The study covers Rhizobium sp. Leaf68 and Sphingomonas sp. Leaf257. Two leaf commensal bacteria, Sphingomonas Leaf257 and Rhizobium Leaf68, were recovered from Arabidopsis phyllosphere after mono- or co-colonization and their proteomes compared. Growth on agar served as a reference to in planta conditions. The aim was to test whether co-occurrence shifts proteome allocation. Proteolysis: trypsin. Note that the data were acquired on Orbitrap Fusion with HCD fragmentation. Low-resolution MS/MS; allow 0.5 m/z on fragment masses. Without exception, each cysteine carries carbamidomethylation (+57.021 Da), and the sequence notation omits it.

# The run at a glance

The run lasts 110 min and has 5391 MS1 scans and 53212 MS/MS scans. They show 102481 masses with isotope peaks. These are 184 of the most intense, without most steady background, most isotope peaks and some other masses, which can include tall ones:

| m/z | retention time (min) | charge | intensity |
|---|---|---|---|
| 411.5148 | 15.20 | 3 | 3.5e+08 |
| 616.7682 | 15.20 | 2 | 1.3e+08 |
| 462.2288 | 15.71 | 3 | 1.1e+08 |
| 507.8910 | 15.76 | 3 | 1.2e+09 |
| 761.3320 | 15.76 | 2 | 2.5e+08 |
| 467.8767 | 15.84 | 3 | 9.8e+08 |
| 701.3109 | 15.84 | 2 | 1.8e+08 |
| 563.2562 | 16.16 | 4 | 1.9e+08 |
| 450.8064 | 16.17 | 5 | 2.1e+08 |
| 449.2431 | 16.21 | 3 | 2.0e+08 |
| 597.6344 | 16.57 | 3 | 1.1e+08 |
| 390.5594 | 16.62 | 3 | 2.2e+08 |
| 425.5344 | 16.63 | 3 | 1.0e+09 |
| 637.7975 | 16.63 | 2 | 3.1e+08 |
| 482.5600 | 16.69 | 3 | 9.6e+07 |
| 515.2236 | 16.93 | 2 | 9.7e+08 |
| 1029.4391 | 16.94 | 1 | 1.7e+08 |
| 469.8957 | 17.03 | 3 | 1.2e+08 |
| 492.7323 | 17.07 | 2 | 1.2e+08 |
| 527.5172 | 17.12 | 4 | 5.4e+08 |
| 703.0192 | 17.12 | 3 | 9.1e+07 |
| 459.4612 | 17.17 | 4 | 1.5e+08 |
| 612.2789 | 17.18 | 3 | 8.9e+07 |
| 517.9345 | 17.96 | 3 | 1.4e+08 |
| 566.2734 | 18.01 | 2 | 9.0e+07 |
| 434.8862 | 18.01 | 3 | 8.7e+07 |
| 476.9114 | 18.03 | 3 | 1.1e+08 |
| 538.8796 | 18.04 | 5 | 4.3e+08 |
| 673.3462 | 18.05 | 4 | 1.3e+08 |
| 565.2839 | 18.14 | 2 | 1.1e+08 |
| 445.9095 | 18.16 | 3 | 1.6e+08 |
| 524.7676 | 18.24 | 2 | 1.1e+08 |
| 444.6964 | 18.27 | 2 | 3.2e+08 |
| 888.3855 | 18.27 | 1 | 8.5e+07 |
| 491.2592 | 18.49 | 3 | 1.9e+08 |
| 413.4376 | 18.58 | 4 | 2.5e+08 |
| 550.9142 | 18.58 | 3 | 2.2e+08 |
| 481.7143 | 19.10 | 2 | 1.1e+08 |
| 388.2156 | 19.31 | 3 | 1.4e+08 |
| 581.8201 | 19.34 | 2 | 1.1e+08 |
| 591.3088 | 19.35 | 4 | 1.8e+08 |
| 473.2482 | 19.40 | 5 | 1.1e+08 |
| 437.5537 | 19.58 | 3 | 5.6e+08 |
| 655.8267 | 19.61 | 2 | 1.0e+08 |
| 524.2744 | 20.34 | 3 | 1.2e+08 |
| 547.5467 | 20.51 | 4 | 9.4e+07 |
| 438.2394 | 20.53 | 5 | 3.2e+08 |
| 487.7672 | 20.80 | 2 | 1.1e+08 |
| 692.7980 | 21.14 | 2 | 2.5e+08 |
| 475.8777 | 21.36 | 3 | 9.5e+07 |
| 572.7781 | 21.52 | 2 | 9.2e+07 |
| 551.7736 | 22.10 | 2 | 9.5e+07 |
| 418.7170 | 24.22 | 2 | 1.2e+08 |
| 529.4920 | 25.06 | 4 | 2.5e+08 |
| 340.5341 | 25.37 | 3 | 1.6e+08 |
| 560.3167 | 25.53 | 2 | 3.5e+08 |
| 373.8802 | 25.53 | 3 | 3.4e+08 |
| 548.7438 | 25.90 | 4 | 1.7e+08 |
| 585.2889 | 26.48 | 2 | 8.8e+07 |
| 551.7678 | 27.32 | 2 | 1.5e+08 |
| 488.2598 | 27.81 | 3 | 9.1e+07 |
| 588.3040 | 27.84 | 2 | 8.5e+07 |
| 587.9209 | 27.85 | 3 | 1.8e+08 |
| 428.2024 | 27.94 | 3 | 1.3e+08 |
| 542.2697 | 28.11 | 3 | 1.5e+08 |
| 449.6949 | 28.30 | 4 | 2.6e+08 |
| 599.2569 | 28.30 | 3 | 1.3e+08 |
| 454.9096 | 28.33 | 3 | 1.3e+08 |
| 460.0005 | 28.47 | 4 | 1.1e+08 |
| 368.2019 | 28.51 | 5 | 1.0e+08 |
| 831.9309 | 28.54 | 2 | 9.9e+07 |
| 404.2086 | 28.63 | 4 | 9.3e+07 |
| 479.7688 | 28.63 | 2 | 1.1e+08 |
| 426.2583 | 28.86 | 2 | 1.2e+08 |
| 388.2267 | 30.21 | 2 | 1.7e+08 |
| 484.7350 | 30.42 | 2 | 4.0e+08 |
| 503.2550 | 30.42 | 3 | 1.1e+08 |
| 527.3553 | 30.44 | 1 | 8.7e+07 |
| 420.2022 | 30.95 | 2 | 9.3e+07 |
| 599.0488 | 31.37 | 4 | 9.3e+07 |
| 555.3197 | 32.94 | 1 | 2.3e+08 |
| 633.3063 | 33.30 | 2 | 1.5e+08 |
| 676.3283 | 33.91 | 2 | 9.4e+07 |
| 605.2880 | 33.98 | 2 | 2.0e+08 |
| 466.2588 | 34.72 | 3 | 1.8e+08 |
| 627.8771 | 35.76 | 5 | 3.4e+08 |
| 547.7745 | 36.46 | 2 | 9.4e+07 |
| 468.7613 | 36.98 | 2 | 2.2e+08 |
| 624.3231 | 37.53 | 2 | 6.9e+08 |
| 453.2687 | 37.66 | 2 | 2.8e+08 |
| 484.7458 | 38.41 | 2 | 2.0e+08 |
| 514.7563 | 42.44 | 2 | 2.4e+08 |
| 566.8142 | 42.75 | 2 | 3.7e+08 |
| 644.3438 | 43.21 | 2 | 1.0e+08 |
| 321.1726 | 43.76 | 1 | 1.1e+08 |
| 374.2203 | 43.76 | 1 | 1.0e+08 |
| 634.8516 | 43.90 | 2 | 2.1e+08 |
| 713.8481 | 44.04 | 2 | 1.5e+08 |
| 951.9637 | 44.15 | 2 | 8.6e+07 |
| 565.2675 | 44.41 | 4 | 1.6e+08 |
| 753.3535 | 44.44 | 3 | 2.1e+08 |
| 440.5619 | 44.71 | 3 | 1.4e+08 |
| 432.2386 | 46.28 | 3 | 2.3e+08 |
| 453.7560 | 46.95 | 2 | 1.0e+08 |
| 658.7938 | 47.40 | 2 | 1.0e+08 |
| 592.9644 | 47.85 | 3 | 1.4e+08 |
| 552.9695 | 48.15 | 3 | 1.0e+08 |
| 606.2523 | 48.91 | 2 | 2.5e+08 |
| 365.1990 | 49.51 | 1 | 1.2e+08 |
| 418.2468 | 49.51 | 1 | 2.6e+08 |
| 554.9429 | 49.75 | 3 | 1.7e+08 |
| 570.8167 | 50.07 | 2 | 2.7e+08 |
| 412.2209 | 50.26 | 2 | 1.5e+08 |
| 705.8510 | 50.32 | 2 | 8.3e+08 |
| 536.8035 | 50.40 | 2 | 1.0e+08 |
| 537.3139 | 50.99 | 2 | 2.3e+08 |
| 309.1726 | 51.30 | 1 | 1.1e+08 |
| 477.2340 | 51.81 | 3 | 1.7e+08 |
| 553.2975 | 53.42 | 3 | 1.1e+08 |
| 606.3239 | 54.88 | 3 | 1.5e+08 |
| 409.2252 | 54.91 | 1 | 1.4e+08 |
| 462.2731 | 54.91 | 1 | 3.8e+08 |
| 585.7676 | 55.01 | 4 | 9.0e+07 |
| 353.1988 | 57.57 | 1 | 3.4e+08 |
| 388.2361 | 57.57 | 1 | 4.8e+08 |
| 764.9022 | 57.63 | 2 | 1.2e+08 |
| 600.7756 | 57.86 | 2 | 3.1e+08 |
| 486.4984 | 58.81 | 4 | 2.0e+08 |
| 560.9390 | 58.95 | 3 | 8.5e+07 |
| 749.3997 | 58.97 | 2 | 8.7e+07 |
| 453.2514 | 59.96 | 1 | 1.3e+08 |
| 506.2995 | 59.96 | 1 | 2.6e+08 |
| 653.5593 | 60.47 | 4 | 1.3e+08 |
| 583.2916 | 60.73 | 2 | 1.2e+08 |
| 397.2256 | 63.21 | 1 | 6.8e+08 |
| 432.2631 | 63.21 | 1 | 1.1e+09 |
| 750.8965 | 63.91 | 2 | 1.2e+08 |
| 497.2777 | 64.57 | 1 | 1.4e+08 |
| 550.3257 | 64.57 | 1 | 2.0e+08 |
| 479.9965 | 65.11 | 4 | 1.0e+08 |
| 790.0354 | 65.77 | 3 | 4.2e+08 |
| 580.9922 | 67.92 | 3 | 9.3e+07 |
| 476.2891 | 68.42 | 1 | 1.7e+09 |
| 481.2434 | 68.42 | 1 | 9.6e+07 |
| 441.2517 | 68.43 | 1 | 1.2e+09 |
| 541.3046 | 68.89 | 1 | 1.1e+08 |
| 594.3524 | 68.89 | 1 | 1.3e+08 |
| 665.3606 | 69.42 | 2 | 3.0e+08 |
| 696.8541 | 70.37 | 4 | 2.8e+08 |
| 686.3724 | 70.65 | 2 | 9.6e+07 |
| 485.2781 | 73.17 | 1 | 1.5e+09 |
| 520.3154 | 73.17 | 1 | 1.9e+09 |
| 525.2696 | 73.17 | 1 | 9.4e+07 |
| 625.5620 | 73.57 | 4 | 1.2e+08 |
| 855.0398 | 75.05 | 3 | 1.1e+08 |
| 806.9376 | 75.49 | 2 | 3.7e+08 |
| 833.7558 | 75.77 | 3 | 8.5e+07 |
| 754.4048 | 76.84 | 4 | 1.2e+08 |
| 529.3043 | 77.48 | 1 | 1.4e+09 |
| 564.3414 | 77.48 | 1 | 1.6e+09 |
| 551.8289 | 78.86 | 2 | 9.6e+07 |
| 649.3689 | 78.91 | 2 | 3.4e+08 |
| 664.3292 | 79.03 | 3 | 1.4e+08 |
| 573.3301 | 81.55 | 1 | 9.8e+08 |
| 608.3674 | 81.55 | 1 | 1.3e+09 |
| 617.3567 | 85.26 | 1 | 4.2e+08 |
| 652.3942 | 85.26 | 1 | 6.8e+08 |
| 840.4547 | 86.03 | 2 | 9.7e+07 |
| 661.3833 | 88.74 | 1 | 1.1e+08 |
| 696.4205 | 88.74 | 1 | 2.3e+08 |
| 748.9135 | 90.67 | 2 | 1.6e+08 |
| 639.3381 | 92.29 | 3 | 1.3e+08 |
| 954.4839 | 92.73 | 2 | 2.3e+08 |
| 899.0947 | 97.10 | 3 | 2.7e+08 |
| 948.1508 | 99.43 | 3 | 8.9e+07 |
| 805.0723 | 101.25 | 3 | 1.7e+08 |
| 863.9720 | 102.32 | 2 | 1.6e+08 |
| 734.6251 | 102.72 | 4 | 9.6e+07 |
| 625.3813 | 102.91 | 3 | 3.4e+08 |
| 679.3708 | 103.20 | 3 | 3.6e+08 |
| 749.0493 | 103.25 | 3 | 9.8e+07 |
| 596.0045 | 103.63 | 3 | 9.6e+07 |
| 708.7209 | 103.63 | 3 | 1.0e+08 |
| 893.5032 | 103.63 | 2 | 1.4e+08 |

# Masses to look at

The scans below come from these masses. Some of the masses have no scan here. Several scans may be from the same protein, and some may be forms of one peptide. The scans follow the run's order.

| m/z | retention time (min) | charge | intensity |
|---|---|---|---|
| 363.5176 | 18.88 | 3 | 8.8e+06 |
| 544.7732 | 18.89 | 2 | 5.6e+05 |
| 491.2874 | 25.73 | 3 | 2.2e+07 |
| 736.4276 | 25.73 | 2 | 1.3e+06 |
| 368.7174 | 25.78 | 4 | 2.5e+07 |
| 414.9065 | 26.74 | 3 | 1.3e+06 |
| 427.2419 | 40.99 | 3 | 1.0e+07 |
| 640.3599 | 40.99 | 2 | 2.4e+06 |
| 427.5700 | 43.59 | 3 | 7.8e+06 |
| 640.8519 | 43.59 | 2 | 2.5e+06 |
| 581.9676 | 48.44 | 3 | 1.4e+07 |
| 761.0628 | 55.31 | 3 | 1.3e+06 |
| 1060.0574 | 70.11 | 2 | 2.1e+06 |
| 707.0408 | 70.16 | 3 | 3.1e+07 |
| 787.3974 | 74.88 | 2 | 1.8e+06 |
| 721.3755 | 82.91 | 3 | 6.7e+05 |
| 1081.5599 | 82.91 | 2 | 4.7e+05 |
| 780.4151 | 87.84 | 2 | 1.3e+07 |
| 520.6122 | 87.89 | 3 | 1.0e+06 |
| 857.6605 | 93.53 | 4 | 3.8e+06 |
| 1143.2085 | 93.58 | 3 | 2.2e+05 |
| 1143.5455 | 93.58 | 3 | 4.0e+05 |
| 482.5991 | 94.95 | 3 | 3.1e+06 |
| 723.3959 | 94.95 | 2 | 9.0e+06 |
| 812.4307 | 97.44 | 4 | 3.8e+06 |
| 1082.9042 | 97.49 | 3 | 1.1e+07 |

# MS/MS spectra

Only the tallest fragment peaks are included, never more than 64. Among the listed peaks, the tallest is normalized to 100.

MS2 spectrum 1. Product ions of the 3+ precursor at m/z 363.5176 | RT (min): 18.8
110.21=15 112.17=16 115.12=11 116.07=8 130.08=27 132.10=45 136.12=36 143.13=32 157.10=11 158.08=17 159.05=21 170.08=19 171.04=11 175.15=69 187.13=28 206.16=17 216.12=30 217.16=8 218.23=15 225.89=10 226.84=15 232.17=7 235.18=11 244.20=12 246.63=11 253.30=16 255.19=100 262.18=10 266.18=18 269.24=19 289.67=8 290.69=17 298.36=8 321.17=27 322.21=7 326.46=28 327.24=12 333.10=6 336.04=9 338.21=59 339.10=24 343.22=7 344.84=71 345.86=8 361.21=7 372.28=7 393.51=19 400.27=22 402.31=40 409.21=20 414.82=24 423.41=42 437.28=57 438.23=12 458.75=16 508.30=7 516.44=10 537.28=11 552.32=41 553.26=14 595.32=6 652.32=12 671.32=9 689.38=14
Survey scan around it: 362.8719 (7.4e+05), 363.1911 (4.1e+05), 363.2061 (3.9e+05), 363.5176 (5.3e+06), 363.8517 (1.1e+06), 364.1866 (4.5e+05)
Labelled peaks: [(110.21, "imm(H)"), (136.12, "imm(Y)"), (157.10, "y1-18"), (158.08, "y1-17"), (159.05, "imm(W)"), (175.15, "y1"), (216.12, "a2"), (244.20, "b2"), (269.24, "b4(2+)"), (321.17, "y2-17"), (338.21, "y2"), (344.84, "y7(3+)"), (372.28, "a3"), (400.27, "b3"), (423.41, "y6(2+)"), (437.28, "y3"), (438.23, "y3 isotope"), (516.44, "y7(2+)"), (537.28, "b4"), (552.32, "y4"), (553.26, "y4 isotope"), (652.32, "b5"), (689.38, "y5")]
Putative IDs:
1) GWRHDVYR (99%)
Protein: Probable cytosol aminopeptidase (pepA, A0ABU5LL30, Sphingomonas sanguinis)

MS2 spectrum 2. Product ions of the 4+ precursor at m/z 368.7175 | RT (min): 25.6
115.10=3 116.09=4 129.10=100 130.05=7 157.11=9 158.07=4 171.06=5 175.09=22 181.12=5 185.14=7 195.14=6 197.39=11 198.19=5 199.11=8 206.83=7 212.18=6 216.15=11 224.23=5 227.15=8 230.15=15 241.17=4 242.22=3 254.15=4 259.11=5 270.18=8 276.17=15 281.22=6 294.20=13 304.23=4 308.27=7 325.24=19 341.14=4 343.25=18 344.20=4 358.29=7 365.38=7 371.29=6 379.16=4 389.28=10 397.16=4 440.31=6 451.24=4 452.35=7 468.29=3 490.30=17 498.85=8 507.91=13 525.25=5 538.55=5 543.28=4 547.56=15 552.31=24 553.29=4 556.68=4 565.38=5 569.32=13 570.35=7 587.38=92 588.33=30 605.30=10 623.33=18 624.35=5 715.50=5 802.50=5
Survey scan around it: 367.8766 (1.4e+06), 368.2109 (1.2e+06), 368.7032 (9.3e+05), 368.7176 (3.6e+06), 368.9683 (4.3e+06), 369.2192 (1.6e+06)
Labelled peaks: [(157.11, "y1-18"), (175.09, "y1"), (212.18, "b2-18"), (230.15, "b2"), (259.11, "y2-17"), (276.17, "y2"), (294.20, "y5(2+)"), (325.24, "b3-18"), (343.25, "b3"), (358.29, "y6(2+)"), (389.28, "y3"), (440.31, "b4"), (452.35, "y8(2+)"), (490.30, "y4"), (507.91, "y9-18(2+)"), (552.31, "b5-17"), (553.29, "b5-17 isotope"), (565.38, "y10(2+)"), (569.32, "b5"), (587.38, "y5"), (588.33, "y5 isotope"), (715.50, "y6"), (802.50, "y7")]
Putative IDs:
1) TKLPETSKPTLTR (99%)
Protein: Probable cytosol aminopeptidase (pepA, A0ABU5LL30, Sphingomonas sanguinis)

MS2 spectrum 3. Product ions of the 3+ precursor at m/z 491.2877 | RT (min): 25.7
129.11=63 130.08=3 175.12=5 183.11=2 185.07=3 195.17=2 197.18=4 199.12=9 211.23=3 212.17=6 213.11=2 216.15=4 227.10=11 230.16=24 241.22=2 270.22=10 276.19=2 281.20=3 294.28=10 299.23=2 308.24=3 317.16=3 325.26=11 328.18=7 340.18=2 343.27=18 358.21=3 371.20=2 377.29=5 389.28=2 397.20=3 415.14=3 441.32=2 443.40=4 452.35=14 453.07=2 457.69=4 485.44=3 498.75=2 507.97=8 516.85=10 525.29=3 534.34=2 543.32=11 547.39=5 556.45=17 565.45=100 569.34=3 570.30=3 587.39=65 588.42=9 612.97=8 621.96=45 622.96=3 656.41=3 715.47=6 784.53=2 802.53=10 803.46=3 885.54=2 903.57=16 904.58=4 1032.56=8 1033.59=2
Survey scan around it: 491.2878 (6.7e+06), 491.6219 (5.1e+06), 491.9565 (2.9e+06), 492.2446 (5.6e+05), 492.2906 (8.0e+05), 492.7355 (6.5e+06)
Same neutral mass as scan 2, at another charge and at about the same time. The peaks in common include that scan's y3, y5, y5(2+), y6, y6(2+), y7, y8(2+) and y10(2+).
Labelled peaks: [(175.12, "y1"), (195.17, "y3(2+)"), (212.17, "b2-18"), (230.16, "b2"), (276.19, "y2"), (294.28, "y5(2+)"), (325.26, "b3-18"), (343.27, "b3"), (358.21, "y6(2+)"), (389.28, "y3"), (452.35, "y8(2+)"), (516.85, "y9(2+)"), (556.45, "y10-18(2+)"), (565.45, "y10(2+)"), (587.39, "y5"), (588.42, "y5 isotope"), (612.97, "y11-18(2+)"), (621.96, "y11(2+)"), (715.47, "y6"), (802.53, "y7"), (803.46, "y7 isotope"), (885.54, "b8"), (903.57, "y8"), (904.58, "y8 isotope"), (1032.56, "y9"), (1033.59, "y9 isotope")]
Putative IDs:
1) TKLPETSKPTLTR (99%)
Protein: Probable cytosol aminopeptidase (pepA, A0ABU5LL30, Sphingomonas sanguinis)

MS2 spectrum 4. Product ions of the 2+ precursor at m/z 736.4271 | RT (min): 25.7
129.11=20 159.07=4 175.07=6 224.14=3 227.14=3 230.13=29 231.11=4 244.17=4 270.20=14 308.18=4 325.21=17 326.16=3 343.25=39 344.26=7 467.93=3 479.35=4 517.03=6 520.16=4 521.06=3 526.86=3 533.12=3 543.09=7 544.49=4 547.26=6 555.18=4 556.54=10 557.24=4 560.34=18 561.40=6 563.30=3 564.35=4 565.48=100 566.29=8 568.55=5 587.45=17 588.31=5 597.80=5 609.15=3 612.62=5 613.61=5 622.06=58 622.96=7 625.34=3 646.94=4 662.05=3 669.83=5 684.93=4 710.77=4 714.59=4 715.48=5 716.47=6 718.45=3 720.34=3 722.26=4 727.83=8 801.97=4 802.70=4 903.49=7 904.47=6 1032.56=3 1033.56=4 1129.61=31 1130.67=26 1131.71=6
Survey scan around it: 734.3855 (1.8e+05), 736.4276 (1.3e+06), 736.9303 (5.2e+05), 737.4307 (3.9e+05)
The same neutral mass as scan 2, in a different charge state and at about the same time. The peaks in common include that scan's b2, b3, y1, y5, y6 and y10(2+).
Labelled peaks: [(175.07, "y1"), (230.13, "b2"), (325.21, "b3-18"), (343.25, "b3"), (556.54, "y10-18(2+)"), (565.48, "y10(2+)"), (587.45, "y5"), (588.31, "y5 isotope"), (622.06, "y11(2+)"), (715.48, "y6"), (903.49, "y8"), (1032.56, "y9"), (1129.61, "y10"), (1130.67, "y10 isotope")]
Putative IDs:
1) TKLPETSKPTLTR (99%)
Protein: Probable cytosol aminopeptidase (pepA, A0ABU5LL30, Sphingomonas sanguinis)

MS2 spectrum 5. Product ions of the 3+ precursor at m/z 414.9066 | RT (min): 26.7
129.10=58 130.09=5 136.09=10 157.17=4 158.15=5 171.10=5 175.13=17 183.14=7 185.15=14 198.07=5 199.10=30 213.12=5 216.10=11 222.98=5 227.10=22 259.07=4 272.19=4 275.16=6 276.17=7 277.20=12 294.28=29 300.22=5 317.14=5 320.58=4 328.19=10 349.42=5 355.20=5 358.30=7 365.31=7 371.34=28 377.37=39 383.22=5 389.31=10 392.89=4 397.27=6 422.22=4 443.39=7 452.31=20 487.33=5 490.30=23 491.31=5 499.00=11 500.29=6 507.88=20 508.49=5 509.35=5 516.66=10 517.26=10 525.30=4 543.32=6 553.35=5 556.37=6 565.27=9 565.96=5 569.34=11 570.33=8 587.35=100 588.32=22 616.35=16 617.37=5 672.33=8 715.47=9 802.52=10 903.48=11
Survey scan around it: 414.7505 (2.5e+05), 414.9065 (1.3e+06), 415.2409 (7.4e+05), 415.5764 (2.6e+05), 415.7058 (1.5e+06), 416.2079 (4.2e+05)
Relative to scan 4, the neutral mass is about 229.14 Da lighter. The peaks in common include that scan's y1, y5, y6, y8 and y10(2+).
Labelled peaks: [(158.15, "y1-17"), (175.13, "y1"), (183.14, "a2"), (276.17, "y2"), (294.28, "y5(2+)"), (358.30, "y6(2+)"), (371.34, "y3-18 or y10-18(3+)"), (377.37, "b7(2+)"), (389.31, "y3"), (452.31, "y8(2+)"), (490.30, "y4"), (491.31, "y4 isotope"), (507.88, "y9-18(2+)"), (517.26, "y9(2+)"), (565.27, "y10(2+)"), (569.34, "y5-18"), (587.35, "y5"), (588.32, "y5 isotope"), (715.47, "y6"), (802.52, "y7"), (903.48, "y8")]
Putative IDs:
1) LPETSKPTLTR (99%)
Protein: Probable cytosol aminopeptidase (pepA, A0ABU5LL30, Sphingomonas sanguinis)

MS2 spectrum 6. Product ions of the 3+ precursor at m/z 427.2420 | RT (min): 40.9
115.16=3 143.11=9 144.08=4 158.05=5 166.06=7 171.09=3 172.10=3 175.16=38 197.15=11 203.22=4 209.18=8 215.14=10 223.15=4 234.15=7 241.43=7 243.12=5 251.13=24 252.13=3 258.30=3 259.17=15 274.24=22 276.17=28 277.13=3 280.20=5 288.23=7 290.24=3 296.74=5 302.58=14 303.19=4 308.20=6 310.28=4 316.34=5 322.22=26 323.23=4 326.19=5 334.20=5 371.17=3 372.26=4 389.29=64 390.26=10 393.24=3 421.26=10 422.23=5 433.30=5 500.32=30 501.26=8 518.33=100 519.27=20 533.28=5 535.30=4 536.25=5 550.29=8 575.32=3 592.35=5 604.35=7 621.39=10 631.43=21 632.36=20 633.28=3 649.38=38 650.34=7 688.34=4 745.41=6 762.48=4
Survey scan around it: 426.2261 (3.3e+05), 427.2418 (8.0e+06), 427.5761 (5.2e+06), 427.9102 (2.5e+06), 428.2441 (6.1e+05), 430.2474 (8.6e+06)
Labelled peaks: [(175.16, "y1"), (223.15, "a2"), (251.13, "b2"), (259.17, "y2-17"), (276.17, "y2"), (296.74, "b6(2+)"), (322.22, "b3"), (372.26, "y3-17"), (389.29, "y3"), (390.26, "y3 isotope"), (421.26, "b4"), (500.32, "y4-18"), (518.33, "y4"), (519.27, "y4 isotope"), (535.30, "b5"), (592.35, "b6"), (631.43, "y5"), (649.38, "b7"), (650.34, "b7 isotope"), (688.34, "y6"), (745.41, "y7"), (762.48, "b8")]
Putative IDs:
1) IHAVNGGLELTR (99%)
Protein: a variant or close relative of Probable cytosol aminopeptidase (pepA, A0ABU5LL30, Sphingomonas sanguinis)

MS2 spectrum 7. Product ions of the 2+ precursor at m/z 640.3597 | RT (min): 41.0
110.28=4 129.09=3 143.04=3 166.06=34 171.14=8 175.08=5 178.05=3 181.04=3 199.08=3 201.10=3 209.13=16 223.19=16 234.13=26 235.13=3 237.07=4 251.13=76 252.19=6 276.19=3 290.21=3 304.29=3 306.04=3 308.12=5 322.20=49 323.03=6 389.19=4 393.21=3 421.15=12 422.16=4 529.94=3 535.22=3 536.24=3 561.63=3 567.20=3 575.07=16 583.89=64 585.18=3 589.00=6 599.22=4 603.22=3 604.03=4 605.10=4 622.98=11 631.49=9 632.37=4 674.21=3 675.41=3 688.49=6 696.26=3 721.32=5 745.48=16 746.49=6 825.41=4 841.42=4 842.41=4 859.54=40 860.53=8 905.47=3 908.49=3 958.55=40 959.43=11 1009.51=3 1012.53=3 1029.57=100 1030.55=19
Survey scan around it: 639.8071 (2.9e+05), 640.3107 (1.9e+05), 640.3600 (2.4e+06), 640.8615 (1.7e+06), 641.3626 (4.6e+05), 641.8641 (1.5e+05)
The same neutral mass as scan 6, in a different charge state and at about the same time. Shared peaks include that scan's b3, b4, b5, y1, y2, y3, y6 and y7.
Labelled peaks: [(175.08, "y1"), (223.19, "a2"), (234.13, "b2-17"), (251.13, "b2"), (276.19, "y2"), (304.29, "b3-18"), (322.20, "b3"), (389.19, "y3"), (393.21, "a4"), (421.15, "b4"), (422.16, "b4 isotope"), (535.22, "b5"), (575.07, "y11-18(2+)"), (583.89, "y11(2+)"), (688.49, "y6"), (745.48, "y7"), (746.49, "y7 isotope"), (841.42, "y8-18"), (859.54, "y8"), (860.53, "y8 isotope"), (958.55, "y9"), (959.43, "y9 isotope"), (1012.53, "y10-17"), (1029.57, "y10"), (1030.55, "y10 isotope")]
Putative IDs:
1) IHAVNGGLELTR (99%)
Protein: a variant or close relative of Probable cytosol aminopeptidase (pepA, A0ABU5LL30, Sphingomonas sanguinis)

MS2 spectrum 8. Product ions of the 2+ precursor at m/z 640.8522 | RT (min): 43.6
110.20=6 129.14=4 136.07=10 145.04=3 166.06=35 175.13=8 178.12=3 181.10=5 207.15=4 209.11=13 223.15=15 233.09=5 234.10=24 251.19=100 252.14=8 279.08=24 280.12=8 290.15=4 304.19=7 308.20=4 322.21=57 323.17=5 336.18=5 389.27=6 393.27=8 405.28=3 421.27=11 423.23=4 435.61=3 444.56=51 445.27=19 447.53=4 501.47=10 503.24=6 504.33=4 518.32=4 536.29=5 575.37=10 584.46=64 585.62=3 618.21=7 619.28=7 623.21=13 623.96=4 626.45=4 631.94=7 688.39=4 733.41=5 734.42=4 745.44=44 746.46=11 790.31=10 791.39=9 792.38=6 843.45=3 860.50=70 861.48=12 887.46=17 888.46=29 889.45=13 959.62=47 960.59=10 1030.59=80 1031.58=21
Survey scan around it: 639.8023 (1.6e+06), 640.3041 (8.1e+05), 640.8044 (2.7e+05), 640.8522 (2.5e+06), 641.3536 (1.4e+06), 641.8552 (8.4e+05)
Against scan 7, this peptide measures about 0.99 Da heavier. The peaks in common include that scan's b2, b3, b4, y1, y3, y6 and y7.
Labelled peaks: [(110.20, "imm(H)"), (175.13, "y1"), (223.15, "a2"), (233.09, "b2-18"), (251.19, "b2"), (304.19, "b3-18"), (322.21, "b3"), (389.27, "y3"), (393.27, "a4"), (421.27, "b4"), (536.29, "b5"), (575.37, "b6-18 or y11-18(2+)"), (584.46, "y11(2+)"), (631.94, "prec-18(2+)"), (688.39, "y6"), (745.44, "y7"), (843.45, "y8-17"), (860.50, "y8"), (861.48, "y8 isotope"), (959.62, "y9"), (960.59, "y9 isotope"), (1030.59, "y10"), (1031.58, "y10 isotope")]
Putative IDs:
1) IHAVN(+0.98)GGLELTR (99%)
Protein: a variant or close relative of Probable cytosol aminopeptidase (pepA, A0ABU5LL30, Sphingomonas sanguinis)

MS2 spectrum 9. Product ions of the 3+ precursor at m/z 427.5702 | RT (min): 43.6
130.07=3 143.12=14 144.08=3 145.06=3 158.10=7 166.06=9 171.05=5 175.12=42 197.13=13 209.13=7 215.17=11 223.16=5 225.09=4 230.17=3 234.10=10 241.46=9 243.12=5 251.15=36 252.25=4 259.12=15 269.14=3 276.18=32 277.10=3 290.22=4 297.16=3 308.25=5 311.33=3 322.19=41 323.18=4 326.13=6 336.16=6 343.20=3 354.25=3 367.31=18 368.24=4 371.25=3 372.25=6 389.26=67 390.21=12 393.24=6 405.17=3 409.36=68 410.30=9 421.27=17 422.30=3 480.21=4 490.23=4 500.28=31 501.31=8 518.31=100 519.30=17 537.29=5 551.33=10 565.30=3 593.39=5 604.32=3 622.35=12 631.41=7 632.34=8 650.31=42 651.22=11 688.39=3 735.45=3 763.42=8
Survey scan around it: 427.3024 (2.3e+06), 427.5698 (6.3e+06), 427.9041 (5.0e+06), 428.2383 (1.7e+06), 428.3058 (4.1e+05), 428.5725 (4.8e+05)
Same neutral mass as scan 8, in a different charge state and at about the same time. The peaks in common include that scan's b2, b3, b4, y1, y3 and y6.
Labelled peaks: [(158.10, "y1-17"), (175.12, "y1"), (223.16, "a2"), (234.10, "b2-17"), (251.15, "b2"), (259.12, "y2-17"), (276.18, "y2"), (297.16, "b6(2+)"), (322.19, "b3"), (371.25, "y3-18"), (372.25, "y3-17"), (389.26, "y3"), (390.21, "y3 isotope"), (421.27, "b4"), (422.30, "b4 isotope"), (500.28, "y4-18"), (518.31, "y4"), (593.39, "b6"), (631.41, "y5"), (632.34, "b7-18"), (650.31, "b7"), (651.22, "b7 isotope"), (688.39, "y6"), (763.42, "b8")]
Putative IDs:
1) IHAVN(+0.98)GGLELTR (95%)
Protein: a variant or close relative of Probable cytosol aminopeptidase (pepA, A0ABU5LL30, Sphingomonas sanguinis)

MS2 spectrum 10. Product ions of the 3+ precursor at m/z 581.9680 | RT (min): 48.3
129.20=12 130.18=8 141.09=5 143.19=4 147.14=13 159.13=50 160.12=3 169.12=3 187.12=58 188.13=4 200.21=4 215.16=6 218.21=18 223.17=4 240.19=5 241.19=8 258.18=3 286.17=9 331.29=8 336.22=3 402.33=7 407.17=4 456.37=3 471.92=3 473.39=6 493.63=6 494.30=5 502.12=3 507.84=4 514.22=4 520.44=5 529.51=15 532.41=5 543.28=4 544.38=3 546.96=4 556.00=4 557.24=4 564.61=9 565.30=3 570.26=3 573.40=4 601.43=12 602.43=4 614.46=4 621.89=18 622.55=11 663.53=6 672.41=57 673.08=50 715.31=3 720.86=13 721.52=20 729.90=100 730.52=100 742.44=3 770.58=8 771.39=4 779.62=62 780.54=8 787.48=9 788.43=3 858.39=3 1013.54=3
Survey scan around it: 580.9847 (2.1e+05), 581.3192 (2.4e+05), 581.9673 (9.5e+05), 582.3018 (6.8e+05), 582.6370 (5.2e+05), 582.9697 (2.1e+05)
Labelled peaks: none
Putative IDs: none found

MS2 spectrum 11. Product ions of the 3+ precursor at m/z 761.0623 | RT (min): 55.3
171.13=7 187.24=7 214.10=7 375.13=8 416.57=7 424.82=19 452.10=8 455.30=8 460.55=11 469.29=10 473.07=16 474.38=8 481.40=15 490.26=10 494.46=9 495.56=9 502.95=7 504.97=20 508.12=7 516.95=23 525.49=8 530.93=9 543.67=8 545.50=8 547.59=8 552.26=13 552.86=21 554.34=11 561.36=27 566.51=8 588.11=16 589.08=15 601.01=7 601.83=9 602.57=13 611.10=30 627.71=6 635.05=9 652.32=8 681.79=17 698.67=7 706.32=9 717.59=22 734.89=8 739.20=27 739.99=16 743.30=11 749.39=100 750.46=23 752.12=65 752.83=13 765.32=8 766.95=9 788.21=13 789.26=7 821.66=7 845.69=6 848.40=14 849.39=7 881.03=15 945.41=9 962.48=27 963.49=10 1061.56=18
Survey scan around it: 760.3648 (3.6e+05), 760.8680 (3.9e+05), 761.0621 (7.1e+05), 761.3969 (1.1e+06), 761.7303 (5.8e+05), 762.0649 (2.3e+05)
Labelled peaks: [(214.10, "a2"), (375.13, "y3-18"), (561.36, "b5"), (601.83, "b12-18(2+)"), (611.10, "b12(2+)"), (717.59, "y13(2+)"), (749.39, "b7"), (848.40, "b8"), (945.41, "b18(2+) or y8-17"), (962.48, "y8"), (963.49, "y8 isotope"), (1061.56, "y9")]
Putative IDs:
1) QIAFTSTVEAGDVLVLPFMKD (25%)
Protein: Probable cytosol aminopeptidase (pepA, A0ABU5LL30, Sphingomonas sanguinis), if the peptide is right

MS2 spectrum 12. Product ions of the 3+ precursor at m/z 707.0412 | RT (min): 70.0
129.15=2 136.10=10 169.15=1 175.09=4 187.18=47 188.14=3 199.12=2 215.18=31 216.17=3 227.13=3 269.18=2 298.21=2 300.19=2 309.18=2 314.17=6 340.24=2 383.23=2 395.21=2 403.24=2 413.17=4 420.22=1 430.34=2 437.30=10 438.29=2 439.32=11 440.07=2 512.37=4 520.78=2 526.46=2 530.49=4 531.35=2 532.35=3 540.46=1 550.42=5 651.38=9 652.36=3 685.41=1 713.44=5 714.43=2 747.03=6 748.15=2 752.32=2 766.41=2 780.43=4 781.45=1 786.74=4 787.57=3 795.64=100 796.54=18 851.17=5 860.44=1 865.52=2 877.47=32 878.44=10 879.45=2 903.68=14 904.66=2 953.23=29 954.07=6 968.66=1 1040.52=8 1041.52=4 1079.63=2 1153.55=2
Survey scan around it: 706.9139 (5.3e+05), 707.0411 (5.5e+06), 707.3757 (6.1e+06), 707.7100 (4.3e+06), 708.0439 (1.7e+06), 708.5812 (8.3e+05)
Labelled peaks: [(136.10, "imm(Y)"), (175.09, "y1"), (187.18, "a2"), (215.18, "b2"), (314.17, "b3"), (439.32, "y7(2+)"), (512.37, "b5-18"), (532.35, "y4-18"), (550.42, "y4"), (651.38, "y5"), (652.36, "y5 isotope"), (747.03, "y12(2+)"), (780.43, "y6"), (781.45, "y6 isotope"), (795.64, "y13(2+)"), (877.47, "y7"), (878.44, "y7 isotope"), (903.68, "y15(2+)"), (953.23, "y16(2+)"), (1040.52, "y8"), (1041.52, "y8 isotope"), (1079.63, "b10")]
Putative IDs:
1) TLVSEPPNKLYPETFVER (99%)
Protein: Probable cytosol aminopeptidase (pepA, A0ABU5LL30, Sphingomonas sanguinis)

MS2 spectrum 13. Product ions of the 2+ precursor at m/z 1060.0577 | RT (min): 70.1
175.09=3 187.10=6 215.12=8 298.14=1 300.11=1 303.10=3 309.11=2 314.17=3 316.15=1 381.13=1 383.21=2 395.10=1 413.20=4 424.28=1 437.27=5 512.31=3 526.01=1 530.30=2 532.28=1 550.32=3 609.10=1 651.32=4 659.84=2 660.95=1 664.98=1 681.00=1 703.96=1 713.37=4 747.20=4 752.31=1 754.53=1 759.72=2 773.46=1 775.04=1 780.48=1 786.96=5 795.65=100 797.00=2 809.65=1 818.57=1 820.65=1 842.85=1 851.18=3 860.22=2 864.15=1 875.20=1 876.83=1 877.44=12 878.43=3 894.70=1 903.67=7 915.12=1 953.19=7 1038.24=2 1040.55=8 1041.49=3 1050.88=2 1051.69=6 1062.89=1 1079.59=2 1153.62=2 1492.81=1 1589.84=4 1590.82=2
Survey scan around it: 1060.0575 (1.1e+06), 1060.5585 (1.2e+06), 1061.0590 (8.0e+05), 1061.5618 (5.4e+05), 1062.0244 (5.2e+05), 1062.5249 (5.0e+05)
Same neutral mass as scan 12, in a different charge state and at about the same time. Shared peaks include scan 12's y1, y4, y5, y7, y8, y13(2+), y15(2+) and y16(2+).
Labelled peaks: [(175.09, "y1"), (187.10, "a2"), (215.12, "b2"), (314.17, "b3"), (383.21, "b4-18"), (512.31, "b5-18"), (530.30, "b5"), (550.32, "y4"), (651.32, "y5"), (795.65, "y13(2+)"), (877.44, "y7"), (878.43, "y7 isotope"), (903.67, "y15(2+)"), (953.19, "y16(2+)"), (1040.55, "y8"), (1041.49, "y8 isotope"), (1079.59, "b10"), (1153.62, "y9"), (1589.84, "y13"), (1590.82, "y13 isotope")]
Putative IDs:
1) TLVSEPPNKLYPETFVER (99%)
Protein: Probable cytosol aminopeptidase (pepA, A0ABU5LL30, Sphingomonas sanguinis)

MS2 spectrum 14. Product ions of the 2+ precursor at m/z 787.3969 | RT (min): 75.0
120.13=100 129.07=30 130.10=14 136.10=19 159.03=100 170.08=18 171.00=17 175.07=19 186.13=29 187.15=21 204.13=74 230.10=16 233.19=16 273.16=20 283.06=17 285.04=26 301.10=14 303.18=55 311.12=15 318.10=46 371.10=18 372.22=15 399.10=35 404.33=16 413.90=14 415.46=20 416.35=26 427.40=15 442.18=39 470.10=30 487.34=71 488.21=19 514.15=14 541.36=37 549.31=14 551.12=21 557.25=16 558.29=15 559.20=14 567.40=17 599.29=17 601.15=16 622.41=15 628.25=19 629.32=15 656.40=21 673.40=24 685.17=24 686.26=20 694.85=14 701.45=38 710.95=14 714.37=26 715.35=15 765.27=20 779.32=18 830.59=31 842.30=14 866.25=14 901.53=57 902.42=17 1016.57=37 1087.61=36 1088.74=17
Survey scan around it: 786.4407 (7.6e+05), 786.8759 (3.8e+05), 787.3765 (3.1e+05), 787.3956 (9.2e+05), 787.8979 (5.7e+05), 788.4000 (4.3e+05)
Labelled peaks: [(129.07, "y1-18"), (186.13, "y2-18"), (204.13, "y2"), (285.04, "b2-17"), (303.18, "y3"), (399.10, "b4-17"), (416.35, "y4"), (470.10, "b5-17"), (487.34, "y5"), (488.21, "y5 isotope"), (558.29, "b6"), (673.40, "b7"), (701.45, "y7"), (830.59, "y8"), (901.53, "y9"), (902.42, "y9 isotope"), (1016.57, "y10"), (1087.61, "y11"), (1088.74, "y11 isotope")]
Putative IDs:
1) WN(+0.98)GGAADAETLALVGK (85%)
Protein: a variant or close relative of Probable cytosol aminopeptidase (pepA, A0ABU5LL30, Sphingomonas sanguinis)

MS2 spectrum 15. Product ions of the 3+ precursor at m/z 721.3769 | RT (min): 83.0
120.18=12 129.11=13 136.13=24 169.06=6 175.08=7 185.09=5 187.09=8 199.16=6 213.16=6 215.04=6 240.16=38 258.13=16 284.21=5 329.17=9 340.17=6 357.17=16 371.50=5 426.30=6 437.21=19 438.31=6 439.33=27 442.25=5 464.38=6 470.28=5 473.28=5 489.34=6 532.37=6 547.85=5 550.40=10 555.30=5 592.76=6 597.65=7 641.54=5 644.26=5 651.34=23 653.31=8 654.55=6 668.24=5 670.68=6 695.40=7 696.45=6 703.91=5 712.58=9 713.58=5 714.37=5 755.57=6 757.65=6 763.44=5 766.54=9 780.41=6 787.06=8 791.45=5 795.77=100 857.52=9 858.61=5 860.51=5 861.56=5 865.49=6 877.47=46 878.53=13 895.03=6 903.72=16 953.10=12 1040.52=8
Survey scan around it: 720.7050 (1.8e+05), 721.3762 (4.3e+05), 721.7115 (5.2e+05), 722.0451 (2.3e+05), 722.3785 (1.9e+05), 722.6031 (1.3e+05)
Against scan 12, this peptide measures about 43.01 Da heavier. Recurring here: that scan's y5, y6, y7, y7(2+), y8, y13(2+), y15(2+) and y16(2+). Moved by the same mass: scan 12's b2 to 258.13, b3 to 357.17.
Labelled peaks: [(120.18, "imm(F)"), (136.13, "imm(Y)"), (175.08, "y1"), (240.16, "b2-18"), (258.13, "b2"), (329.17, "a3"), (357.17, "b3"), (426.30, "b4-18"), (439.33, "y7(2+)"), (532.37, "y4-18"), (550.40, "y4"), (555.30, "b5-18"), (641.54, "y10(2+)"), (651.34, "y5"), (780.41, "y6"), (795.77, "y13(2+)"), (877.47, "y7"), (878.53, "y7 isotope"), (903.72, "y15(2+)"), (953.10, "y16(2+)"), (1040.52, "y8")]
Putative IDs:
1) (+43.01)-TLVSEPPNKLYPETFVER (85%)
Protein: Probable cytosol aminopeptidase (pepA, A0ABU5LL30, Sphingomonas sanguinis)

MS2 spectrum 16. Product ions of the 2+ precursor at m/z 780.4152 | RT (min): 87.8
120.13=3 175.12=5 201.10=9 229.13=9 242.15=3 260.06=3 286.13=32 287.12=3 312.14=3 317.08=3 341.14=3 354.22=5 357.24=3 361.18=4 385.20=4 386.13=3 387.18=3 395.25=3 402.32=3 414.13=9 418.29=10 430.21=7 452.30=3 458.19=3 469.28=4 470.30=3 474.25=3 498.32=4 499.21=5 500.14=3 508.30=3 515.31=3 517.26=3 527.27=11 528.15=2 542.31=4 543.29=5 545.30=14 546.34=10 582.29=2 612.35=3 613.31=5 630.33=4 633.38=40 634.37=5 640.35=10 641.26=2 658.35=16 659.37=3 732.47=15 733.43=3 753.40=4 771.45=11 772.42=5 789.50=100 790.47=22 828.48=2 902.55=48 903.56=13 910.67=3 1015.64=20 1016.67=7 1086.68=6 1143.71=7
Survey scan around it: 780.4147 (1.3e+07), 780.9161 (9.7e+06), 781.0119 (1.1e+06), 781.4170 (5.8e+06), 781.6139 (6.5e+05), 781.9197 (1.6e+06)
Labelled peaks: [(175.12, "y1"), (201.10, "a2"), (229.13, "b2"), (286.13, "b3"), (361.18, "y3"), (395.25, "y8(2+)"), (418.29, "y4"), (474.25, "b5"), (508.30, "y10(2+)"), (517.26, "a6"), (527.27, "b6-18"), (528.15, "b6-18 isotope"), (545.30, "b6"), (546.34, "y5"), (630.33, "a7"), (633.38, "y6"), (634.37, "y6 isotope"), (640.35, "b7-18"), (641.26, "b7-18 isotope"), (658.35, "b7"), (659.37, "b7 isotope"), (732.47, "y7"), (733.43, "y7 isotope"), (753.40, "b8-18"), (789.50, "y8"), (790.47, "y8 isotope"), (828.48, "b9"), (902.55, "y9"), (903.56, "y9 isotope"), (1015.64, "y10"), (1016.67, "y10 isotope"), (1086.68, "y11"), (1143.71, "y12")]
Putative IDs:
1) DLGMGALLGVSQGSVR (99%)
Protein: Probable cytosol aminopeptidase (pepA, A0ABU5LL30, Sphingomonas sanguinis)

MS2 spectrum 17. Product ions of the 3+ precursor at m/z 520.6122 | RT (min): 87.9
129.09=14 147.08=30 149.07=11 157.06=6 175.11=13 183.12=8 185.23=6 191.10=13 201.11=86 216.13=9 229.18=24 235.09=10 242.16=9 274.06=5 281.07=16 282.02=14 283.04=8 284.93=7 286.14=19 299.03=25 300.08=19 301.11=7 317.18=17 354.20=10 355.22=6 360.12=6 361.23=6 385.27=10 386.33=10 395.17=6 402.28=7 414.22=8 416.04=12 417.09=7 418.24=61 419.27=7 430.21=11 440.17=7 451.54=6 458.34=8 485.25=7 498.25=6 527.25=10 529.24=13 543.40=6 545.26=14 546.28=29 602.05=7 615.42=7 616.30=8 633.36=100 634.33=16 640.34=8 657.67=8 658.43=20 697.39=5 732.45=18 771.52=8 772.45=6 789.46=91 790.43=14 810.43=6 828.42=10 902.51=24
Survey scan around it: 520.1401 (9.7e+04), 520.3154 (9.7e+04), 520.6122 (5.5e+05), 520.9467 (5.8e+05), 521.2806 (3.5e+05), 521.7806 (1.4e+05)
The same neutral mass as scan 16, in a different charge state and at about the same time. The peaks in common include scan 16's y3, y4, y5, y6, y7, y8, y8(2+) and y9.
Labelled peaks: [(157.06, "y1-18"), (175.11, "y1"), (201.11, "a2"), (229.18, "b2"), (286.14, "b3"), (317.18, "y6(2+)"), (361.23, "y3"), (386.33, "b8(2+) or y8-18(2+)"), (395.17, "y8(2+)"), (418.24, "y4"), (419.27, "y4 isotope"), (527.25, "b6-18"), (545.26, "b6"), (546.28, "y5"), (615.42, "y6-18"), (616.30, "y6-17"), (633.36, "y6"), (634.33, "y6 isotope"), (640.34, "b7-18"), (658.43, "b7"), (732.45, "y7"), (771.52, "b8"), (789.46, "y8"), (790.43, "y8 isotope"), (810.43, "b9-18"), (828.42, "b9"), (902.51, "y9")]
Putative IDs:
1) DLGMGALLGVSQGSVR (99%)
Protein: Probable cytosol aminopeptidase (pepA, A0ABU5LL30, Sphingomonas sanguinis)

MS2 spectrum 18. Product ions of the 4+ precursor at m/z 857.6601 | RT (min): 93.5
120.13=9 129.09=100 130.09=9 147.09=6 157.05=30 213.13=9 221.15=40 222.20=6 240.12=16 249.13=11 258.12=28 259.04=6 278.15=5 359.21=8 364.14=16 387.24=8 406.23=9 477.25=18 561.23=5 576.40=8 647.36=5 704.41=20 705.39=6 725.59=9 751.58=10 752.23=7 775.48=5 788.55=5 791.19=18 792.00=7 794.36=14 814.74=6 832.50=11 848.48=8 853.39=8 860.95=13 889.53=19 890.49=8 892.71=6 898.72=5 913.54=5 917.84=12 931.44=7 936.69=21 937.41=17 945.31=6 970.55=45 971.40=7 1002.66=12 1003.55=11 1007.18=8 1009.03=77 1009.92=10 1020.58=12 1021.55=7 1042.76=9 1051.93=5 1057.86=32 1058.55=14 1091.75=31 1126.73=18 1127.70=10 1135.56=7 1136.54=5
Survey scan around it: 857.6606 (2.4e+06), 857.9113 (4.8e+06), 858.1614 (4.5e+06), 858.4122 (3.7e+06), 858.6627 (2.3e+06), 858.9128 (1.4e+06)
Labelled peaks: [(120.13, "imm(F)"), (129.09, "a2 or y1-18"), (147.09, "y1"), (157.05, "b2"), (240.12, "b3-18"), (258.12, "b3"), (278.15, "y2"), (387.24, "b4-18"), (406.23, "y4"), (477.25, "y5"), (576.40, "y6"), (647.36, "y7"), (704.41, "y8"), (705.39, "y8 isotope"), (725.59, "y15(2+)"), (751.58, "y23(3+)"), (775.48, "y9"), (832.50, "y10"), (848.48, "b9"), (860.95, "y26(3+)"), (889.53, "y11"), (890.49, "y11 isotope"), (917.84, "y28(3+)"), (936.69, "y29(3+)"), (970.55, "y30(3+)"), (1007.18, "y20(2+)"), (1020.58, "y12 or a11"), (1042.76, "y21(2+)"), (1057.86, "y32(3+)"), (1126.73, "y23(2+)"), (1135.56, "y13"), (1136.54, "y13 isotope")]
Putative IDs:
1) GVTFDTGGISIKPAAGMEDMKWDMGGAGAVAGAMK (99%)
Protein: Probable cytosol aminopeptidase (pepA, A0ABU5LL30, Sphingomonas sanguinis)

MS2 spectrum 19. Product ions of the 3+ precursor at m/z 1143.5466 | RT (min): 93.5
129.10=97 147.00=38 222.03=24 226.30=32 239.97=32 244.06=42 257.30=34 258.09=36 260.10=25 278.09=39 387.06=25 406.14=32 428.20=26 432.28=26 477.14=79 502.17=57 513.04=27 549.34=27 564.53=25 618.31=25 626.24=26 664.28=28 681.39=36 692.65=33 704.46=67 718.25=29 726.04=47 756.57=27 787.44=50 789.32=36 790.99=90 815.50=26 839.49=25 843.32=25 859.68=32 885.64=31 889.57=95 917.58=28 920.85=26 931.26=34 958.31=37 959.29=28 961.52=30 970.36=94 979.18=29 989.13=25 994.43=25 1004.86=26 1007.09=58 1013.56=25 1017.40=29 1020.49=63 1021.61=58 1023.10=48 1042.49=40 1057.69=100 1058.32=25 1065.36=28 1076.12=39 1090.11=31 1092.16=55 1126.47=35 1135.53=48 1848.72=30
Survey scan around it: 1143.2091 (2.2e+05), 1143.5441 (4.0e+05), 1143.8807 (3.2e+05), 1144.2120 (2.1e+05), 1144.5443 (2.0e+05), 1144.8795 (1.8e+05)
Labelled peaks: [(129.10, "a2 or y1-18"), (147.00, "y1"), (258.09, "b3"), (260.10, "y2-18"), (278.09, "y2"), (387.06, "b4-18"), (406.14, "y4"), (477.14, "y5"), (502.17, "b5-18"), (704.46, "y8"), (790.99, "y16(2+)"), (815.50, "y10-17"), (839.49, "y17-18(2+)"), (889.57, "y11"), (917.58, "y28(3+) or b10-18"), (970.36, "y30(3+)"), (1007.09, "y20(2+)"), (1020.49, "y12"), (1042.49, "y21(2+)"), (1057.69, "y32(3+)"), (1126.47, "y23(2+)"), (1135.53, "y13")]
Putative IDs:
1) GVTFDTGGISIKPAAGMEDMKWDMGGAGAVAGAMK selected as M+1 (90%)
Protein: Probable cytosol aminopeptidase (pepA, A0ABU5LL30, Sphingomonas sanguinis)

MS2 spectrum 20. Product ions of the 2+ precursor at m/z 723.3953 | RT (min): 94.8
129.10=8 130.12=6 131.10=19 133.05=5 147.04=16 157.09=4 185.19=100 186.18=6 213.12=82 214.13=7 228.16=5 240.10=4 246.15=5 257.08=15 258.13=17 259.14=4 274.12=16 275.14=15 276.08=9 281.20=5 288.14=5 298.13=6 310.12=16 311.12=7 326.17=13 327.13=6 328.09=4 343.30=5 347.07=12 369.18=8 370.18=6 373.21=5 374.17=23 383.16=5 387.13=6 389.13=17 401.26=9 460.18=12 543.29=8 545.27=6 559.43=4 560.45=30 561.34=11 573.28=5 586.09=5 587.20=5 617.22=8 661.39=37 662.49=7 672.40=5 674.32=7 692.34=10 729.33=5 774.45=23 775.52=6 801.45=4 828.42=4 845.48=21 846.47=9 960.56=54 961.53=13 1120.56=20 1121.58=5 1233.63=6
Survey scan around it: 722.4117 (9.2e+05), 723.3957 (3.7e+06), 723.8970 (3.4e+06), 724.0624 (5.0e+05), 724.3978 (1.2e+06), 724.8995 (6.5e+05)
Labelled peaks: [(129.10, "y1-18"), (147.04, "y1"), (185.19, "a2"), (213.12, "b2"), (257.08, "y2-18"), (258.13, "y2-17"), (275.14, "y2"), (326.17, "b3"), (374.17, "y3"), (543.29, "y4-17"), (560.45, "y4"), (561.34, "y4 isotope"), (573.28, "a5"), (617.22, "y10(2+)"), (661.39, "y5"), (662.49, "y5 isotope"), (672.40, "b6"), (774.45, "y6"), (775.52, "y6 isotope"), (828.42, "y7-17"), (845.48, "y7"), (846.47, "y7 isotope"), (960.56, "y8"), (961.53, "y8 isotope"), (1120.56, "y9"), (1121.58, "y9 isotope"), (1233.63, "y10")]
Putative IDs:
1) LVLCDALTWVQK (99%)
Protein: Probable cytosol aminopeptidase (pepA, A0ABU5LL30, Sphingomonas sanguinis)

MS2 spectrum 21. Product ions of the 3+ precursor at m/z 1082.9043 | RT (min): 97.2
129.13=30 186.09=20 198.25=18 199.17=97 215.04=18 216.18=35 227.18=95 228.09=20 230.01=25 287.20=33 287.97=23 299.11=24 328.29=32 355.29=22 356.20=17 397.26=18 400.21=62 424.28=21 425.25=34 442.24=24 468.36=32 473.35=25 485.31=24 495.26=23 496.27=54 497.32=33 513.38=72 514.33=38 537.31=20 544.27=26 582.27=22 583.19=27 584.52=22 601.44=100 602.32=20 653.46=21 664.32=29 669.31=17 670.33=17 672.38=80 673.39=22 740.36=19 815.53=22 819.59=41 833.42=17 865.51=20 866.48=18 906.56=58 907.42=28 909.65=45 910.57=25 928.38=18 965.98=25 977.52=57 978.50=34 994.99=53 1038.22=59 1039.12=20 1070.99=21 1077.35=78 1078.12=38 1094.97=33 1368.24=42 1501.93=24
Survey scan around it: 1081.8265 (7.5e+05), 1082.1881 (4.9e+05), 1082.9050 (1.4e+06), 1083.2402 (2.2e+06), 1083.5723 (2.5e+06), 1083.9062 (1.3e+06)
Labelled peaks: [(199.17, "a2"), (227.18, "b2"), (328.29, "b3"), (424.28, "b4-18"), (442.24, "b4"), (473.35, "y4"), (495.26, "b5-18"), (513.38, "b5"), (544.27, "y5 or y17(3+)"), (601.44, "y6"), (602.32, "y6 isotope"), (672.38, "y7"), (673.39, "y7 isotope"), (740.36, "b8-18"), (815.53, "y17(2+)"), (819.59, "y8"), (906.56, "y9"), (907.42, "y9 isotope"), (909.65, "y19(2+)"), (965.98, "y20(2+)"), (977.52, "y10"), (978.50, "y10 isotope"), (994.99, "y21(2+)"), (1038.22, "y22(2+)"), (1094.97, "y23(2+)"), (1501.93, "y16")]
Putative IDs:
1) LLTNASSASVDLSGLSTKPAADAVASFAGAAVQR (99%)
Protein: Probable cytosol aminopeptidase (pepA, A0ABU5LL30, Sphingomonas sanguinis)

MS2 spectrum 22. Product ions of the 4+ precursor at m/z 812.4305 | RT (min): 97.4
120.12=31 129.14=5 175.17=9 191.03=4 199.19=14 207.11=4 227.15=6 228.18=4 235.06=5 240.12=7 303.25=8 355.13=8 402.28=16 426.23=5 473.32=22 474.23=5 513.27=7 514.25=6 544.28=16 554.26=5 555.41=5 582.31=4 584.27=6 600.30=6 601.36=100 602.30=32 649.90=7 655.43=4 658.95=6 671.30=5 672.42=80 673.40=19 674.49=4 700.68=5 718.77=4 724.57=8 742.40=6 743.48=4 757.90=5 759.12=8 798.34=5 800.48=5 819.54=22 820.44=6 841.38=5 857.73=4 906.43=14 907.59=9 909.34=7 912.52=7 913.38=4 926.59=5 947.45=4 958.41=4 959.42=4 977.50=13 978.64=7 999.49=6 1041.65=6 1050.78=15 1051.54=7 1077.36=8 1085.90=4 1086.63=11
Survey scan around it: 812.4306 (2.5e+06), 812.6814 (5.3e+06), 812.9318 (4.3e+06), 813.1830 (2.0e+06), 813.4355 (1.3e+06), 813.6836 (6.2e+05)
The same neutral mass as scan 21, at another charge and at about the same time. Shared peaks include scan 21's b2, b5, y4, y6, y7, y8, y9 and y10.
Labelled peaks: [(120.12, "imm(F)"), (175.17, "y1"), (199.19, "a2"), (227.15, "b2"), (303.25, "y2"), (402.28, "y3"), (473.32, "y4"), (474.23, "y4 isotope"), (513.27, "b5"), (544.28, "y5"), (582.31, "b6-18"), (600.30, "b6"), (601.36, "y6"), (602.30, "y6 isotope"), (672.42, "y7"), (673.40, "y7 isotope"), (800.48, "b17-18(2+)"), (819.54, "y8"), (820.44, "y8 isotope"), (906.43, "y9"), (907.59, "y9 isotope"), (926.59, "b10-18"), (977.50, "y10"), (978.64, "y10 isotope"), (1050.78, "b22(2+)"), (1077.36, "b23-18(2+)")]
Putative IDs:
1) LLTNASSASVDLSGLSTKPAADAVASFAGAAVQR (90%)
Protein: Probable cytosol aminopeptidase (pepA, A0ABU5LL30, Sphingomonas sanguinis)

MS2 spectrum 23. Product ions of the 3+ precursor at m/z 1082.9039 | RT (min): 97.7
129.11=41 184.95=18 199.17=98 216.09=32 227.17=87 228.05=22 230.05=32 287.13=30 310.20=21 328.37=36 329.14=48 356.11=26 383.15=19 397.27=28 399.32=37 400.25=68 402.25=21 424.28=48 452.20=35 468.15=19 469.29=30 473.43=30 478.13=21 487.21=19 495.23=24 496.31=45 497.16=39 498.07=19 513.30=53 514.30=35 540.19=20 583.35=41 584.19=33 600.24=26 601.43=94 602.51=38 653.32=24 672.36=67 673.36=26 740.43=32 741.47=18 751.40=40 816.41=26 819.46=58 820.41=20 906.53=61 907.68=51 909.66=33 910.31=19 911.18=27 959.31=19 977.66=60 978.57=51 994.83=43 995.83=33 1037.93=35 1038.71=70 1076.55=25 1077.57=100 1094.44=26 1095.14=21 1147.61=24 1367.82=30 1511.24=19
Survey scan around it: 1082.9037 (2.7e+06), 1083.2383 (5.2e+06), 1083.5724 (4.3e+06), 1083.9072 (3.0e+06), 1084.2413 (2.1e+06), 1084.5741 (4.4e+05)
Same precursor as scan 21 and at about the same time. The peaks in common include that scan's y6, y7, y8, y9, y10, y19(2+), y21(2+) and y22(2+).
Labelled peaks: [(199.17, "a2"), (227.17, "b2"), (310.20, "b3-18"), (328.37, "b3"), (402.25, "y3"), (424.28, "b4-18"), (473.43, "y4"), (495.23, "b5-18"), (496.31, "b5-17"), (513.30, "b5"), (583.35, "y6-18 or b6-17"), (600.24, "b6"), (601.43, "y6"), (602.51, "y6 isotope"), (672.36, "y7"), (673.36, "y7 isotope"), (740.43, "b8-18"), (741.47, "b8-18 isotope"), (751.40, "y16(2+)"), (819.46, "y8"), (820.41, "y8 isotope"), (906.53, "y9"), (909.66, "y19(2+)"), (977.66, "y10"), (994.83, "y21(2+)"), (1037.93, "y22(2+)"), (1076.55, "y11"), (1094.44, "y23(2+)"), (1147.61, "y12"), (1367.82, "y29(2+)"), (1511.24, "y32(2+)")]
Putative IDs:
1) LLTNASSASVDLSGLSTKPAADAVASFAGAAVQR (99%)
Protein: Probable cytosol aminopeptidase (pepA, A0ABU5LL30, Sphingomonas sanguinis)

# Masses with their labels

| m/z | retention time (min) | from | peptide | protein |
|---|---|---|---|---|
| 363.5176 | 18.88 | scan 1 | GWRHDVYR | pepA |
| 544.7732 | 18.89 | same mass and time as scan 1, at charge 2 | GWRHDVYR | pepA |
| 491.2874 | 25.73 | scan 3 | TKLPETSKPTLTR | pepA |
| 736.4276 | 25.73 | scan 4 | TKLPETSKPTLTR | pepA |
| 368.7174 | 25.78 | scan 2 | TKLPETSKPTLTR | pepA |
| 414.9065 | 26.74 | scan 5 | LPETSKPTLTR | pepA |
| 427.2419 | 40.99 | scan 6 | IHAVNGGLELTR | a variant or close relative of pepA |
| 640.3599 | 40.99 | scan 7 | IHAVNGGLELTR | a variant or close relative of pepA |
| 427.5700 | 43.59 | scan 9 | IHAVN(+0.98)GGLELTR | a variant or close relative of pepA |
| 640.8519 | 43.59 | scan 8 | IHAVN(+0.98)GGLELTR | a variant or close relative of pepA |
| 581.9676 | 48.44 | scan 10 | unknown | - |
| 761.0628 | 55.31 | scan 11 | QIAFTSTVEAGDVLVLPFMKD (only a guess) | pepA, if the peptide is right |
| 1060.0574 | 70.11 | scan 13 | TLVSEPPNKLYPETFVER | pepA |
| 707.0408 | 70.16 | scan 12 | TLVSEPPNKLYPETFVER | pepA |
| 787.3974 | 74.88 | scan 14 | WN(+0.98)GGAADAETLALVGK | a variant or close relative of pepA |
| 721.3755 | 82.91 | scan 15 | (+43.01)-TLVSEPPNKLYPETFVER | pepA |
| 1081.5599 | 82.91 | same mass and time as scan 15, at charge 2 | (+43.01)-TLVSEPPNKLYPETFVER | pepA |
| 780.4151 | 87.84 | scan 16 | DLGMGALLGVSQGSVR | pepA |
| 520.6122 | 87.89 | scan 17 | DLGMGALLGVSQGSVR | pepA |
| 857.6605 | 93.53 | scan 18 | GVTFDTGGISIKPAAGMEDMKWDMGGAGAVAGAMK | pepA |
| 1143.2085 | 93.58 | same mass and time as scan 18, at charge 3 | GVTFDTGGISIKPAAGMEDMKWDMGGAGAVAGAMK | pepA |
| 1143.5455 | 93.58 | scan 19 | GVTFDTGGISIKPAAGMEDMKWDMGGAGAVAGAMK selected as M+1 | pepA |
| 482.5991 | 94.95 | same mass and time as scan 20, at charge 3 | LVLCDALTWVQK | pepA |
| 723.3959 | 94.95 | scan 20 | LVLCDALTWVQK | pepA |
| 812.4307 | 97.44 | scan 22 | LLTNASSASVDLSGLSTKPAADAVASFAGAAVQR | pepA |
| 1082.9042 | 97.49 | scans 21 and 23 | LLTNASSASVDLSGLSTKPAADAVASFAGAAVQR | pepA |

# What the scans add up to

- Scans 1, 2, 3, 4, 5, 6, 7, 8, 9, 12, 13, 14, 15, 16, 17, 18, 19, 20, 21, 22 and 23: 10 peptides of Probable cytosol aminopeptidase (pepA, A0ABU5LL30, Sphingomonas sanguinis) or of its close relatives. Scan 11 may belong here too.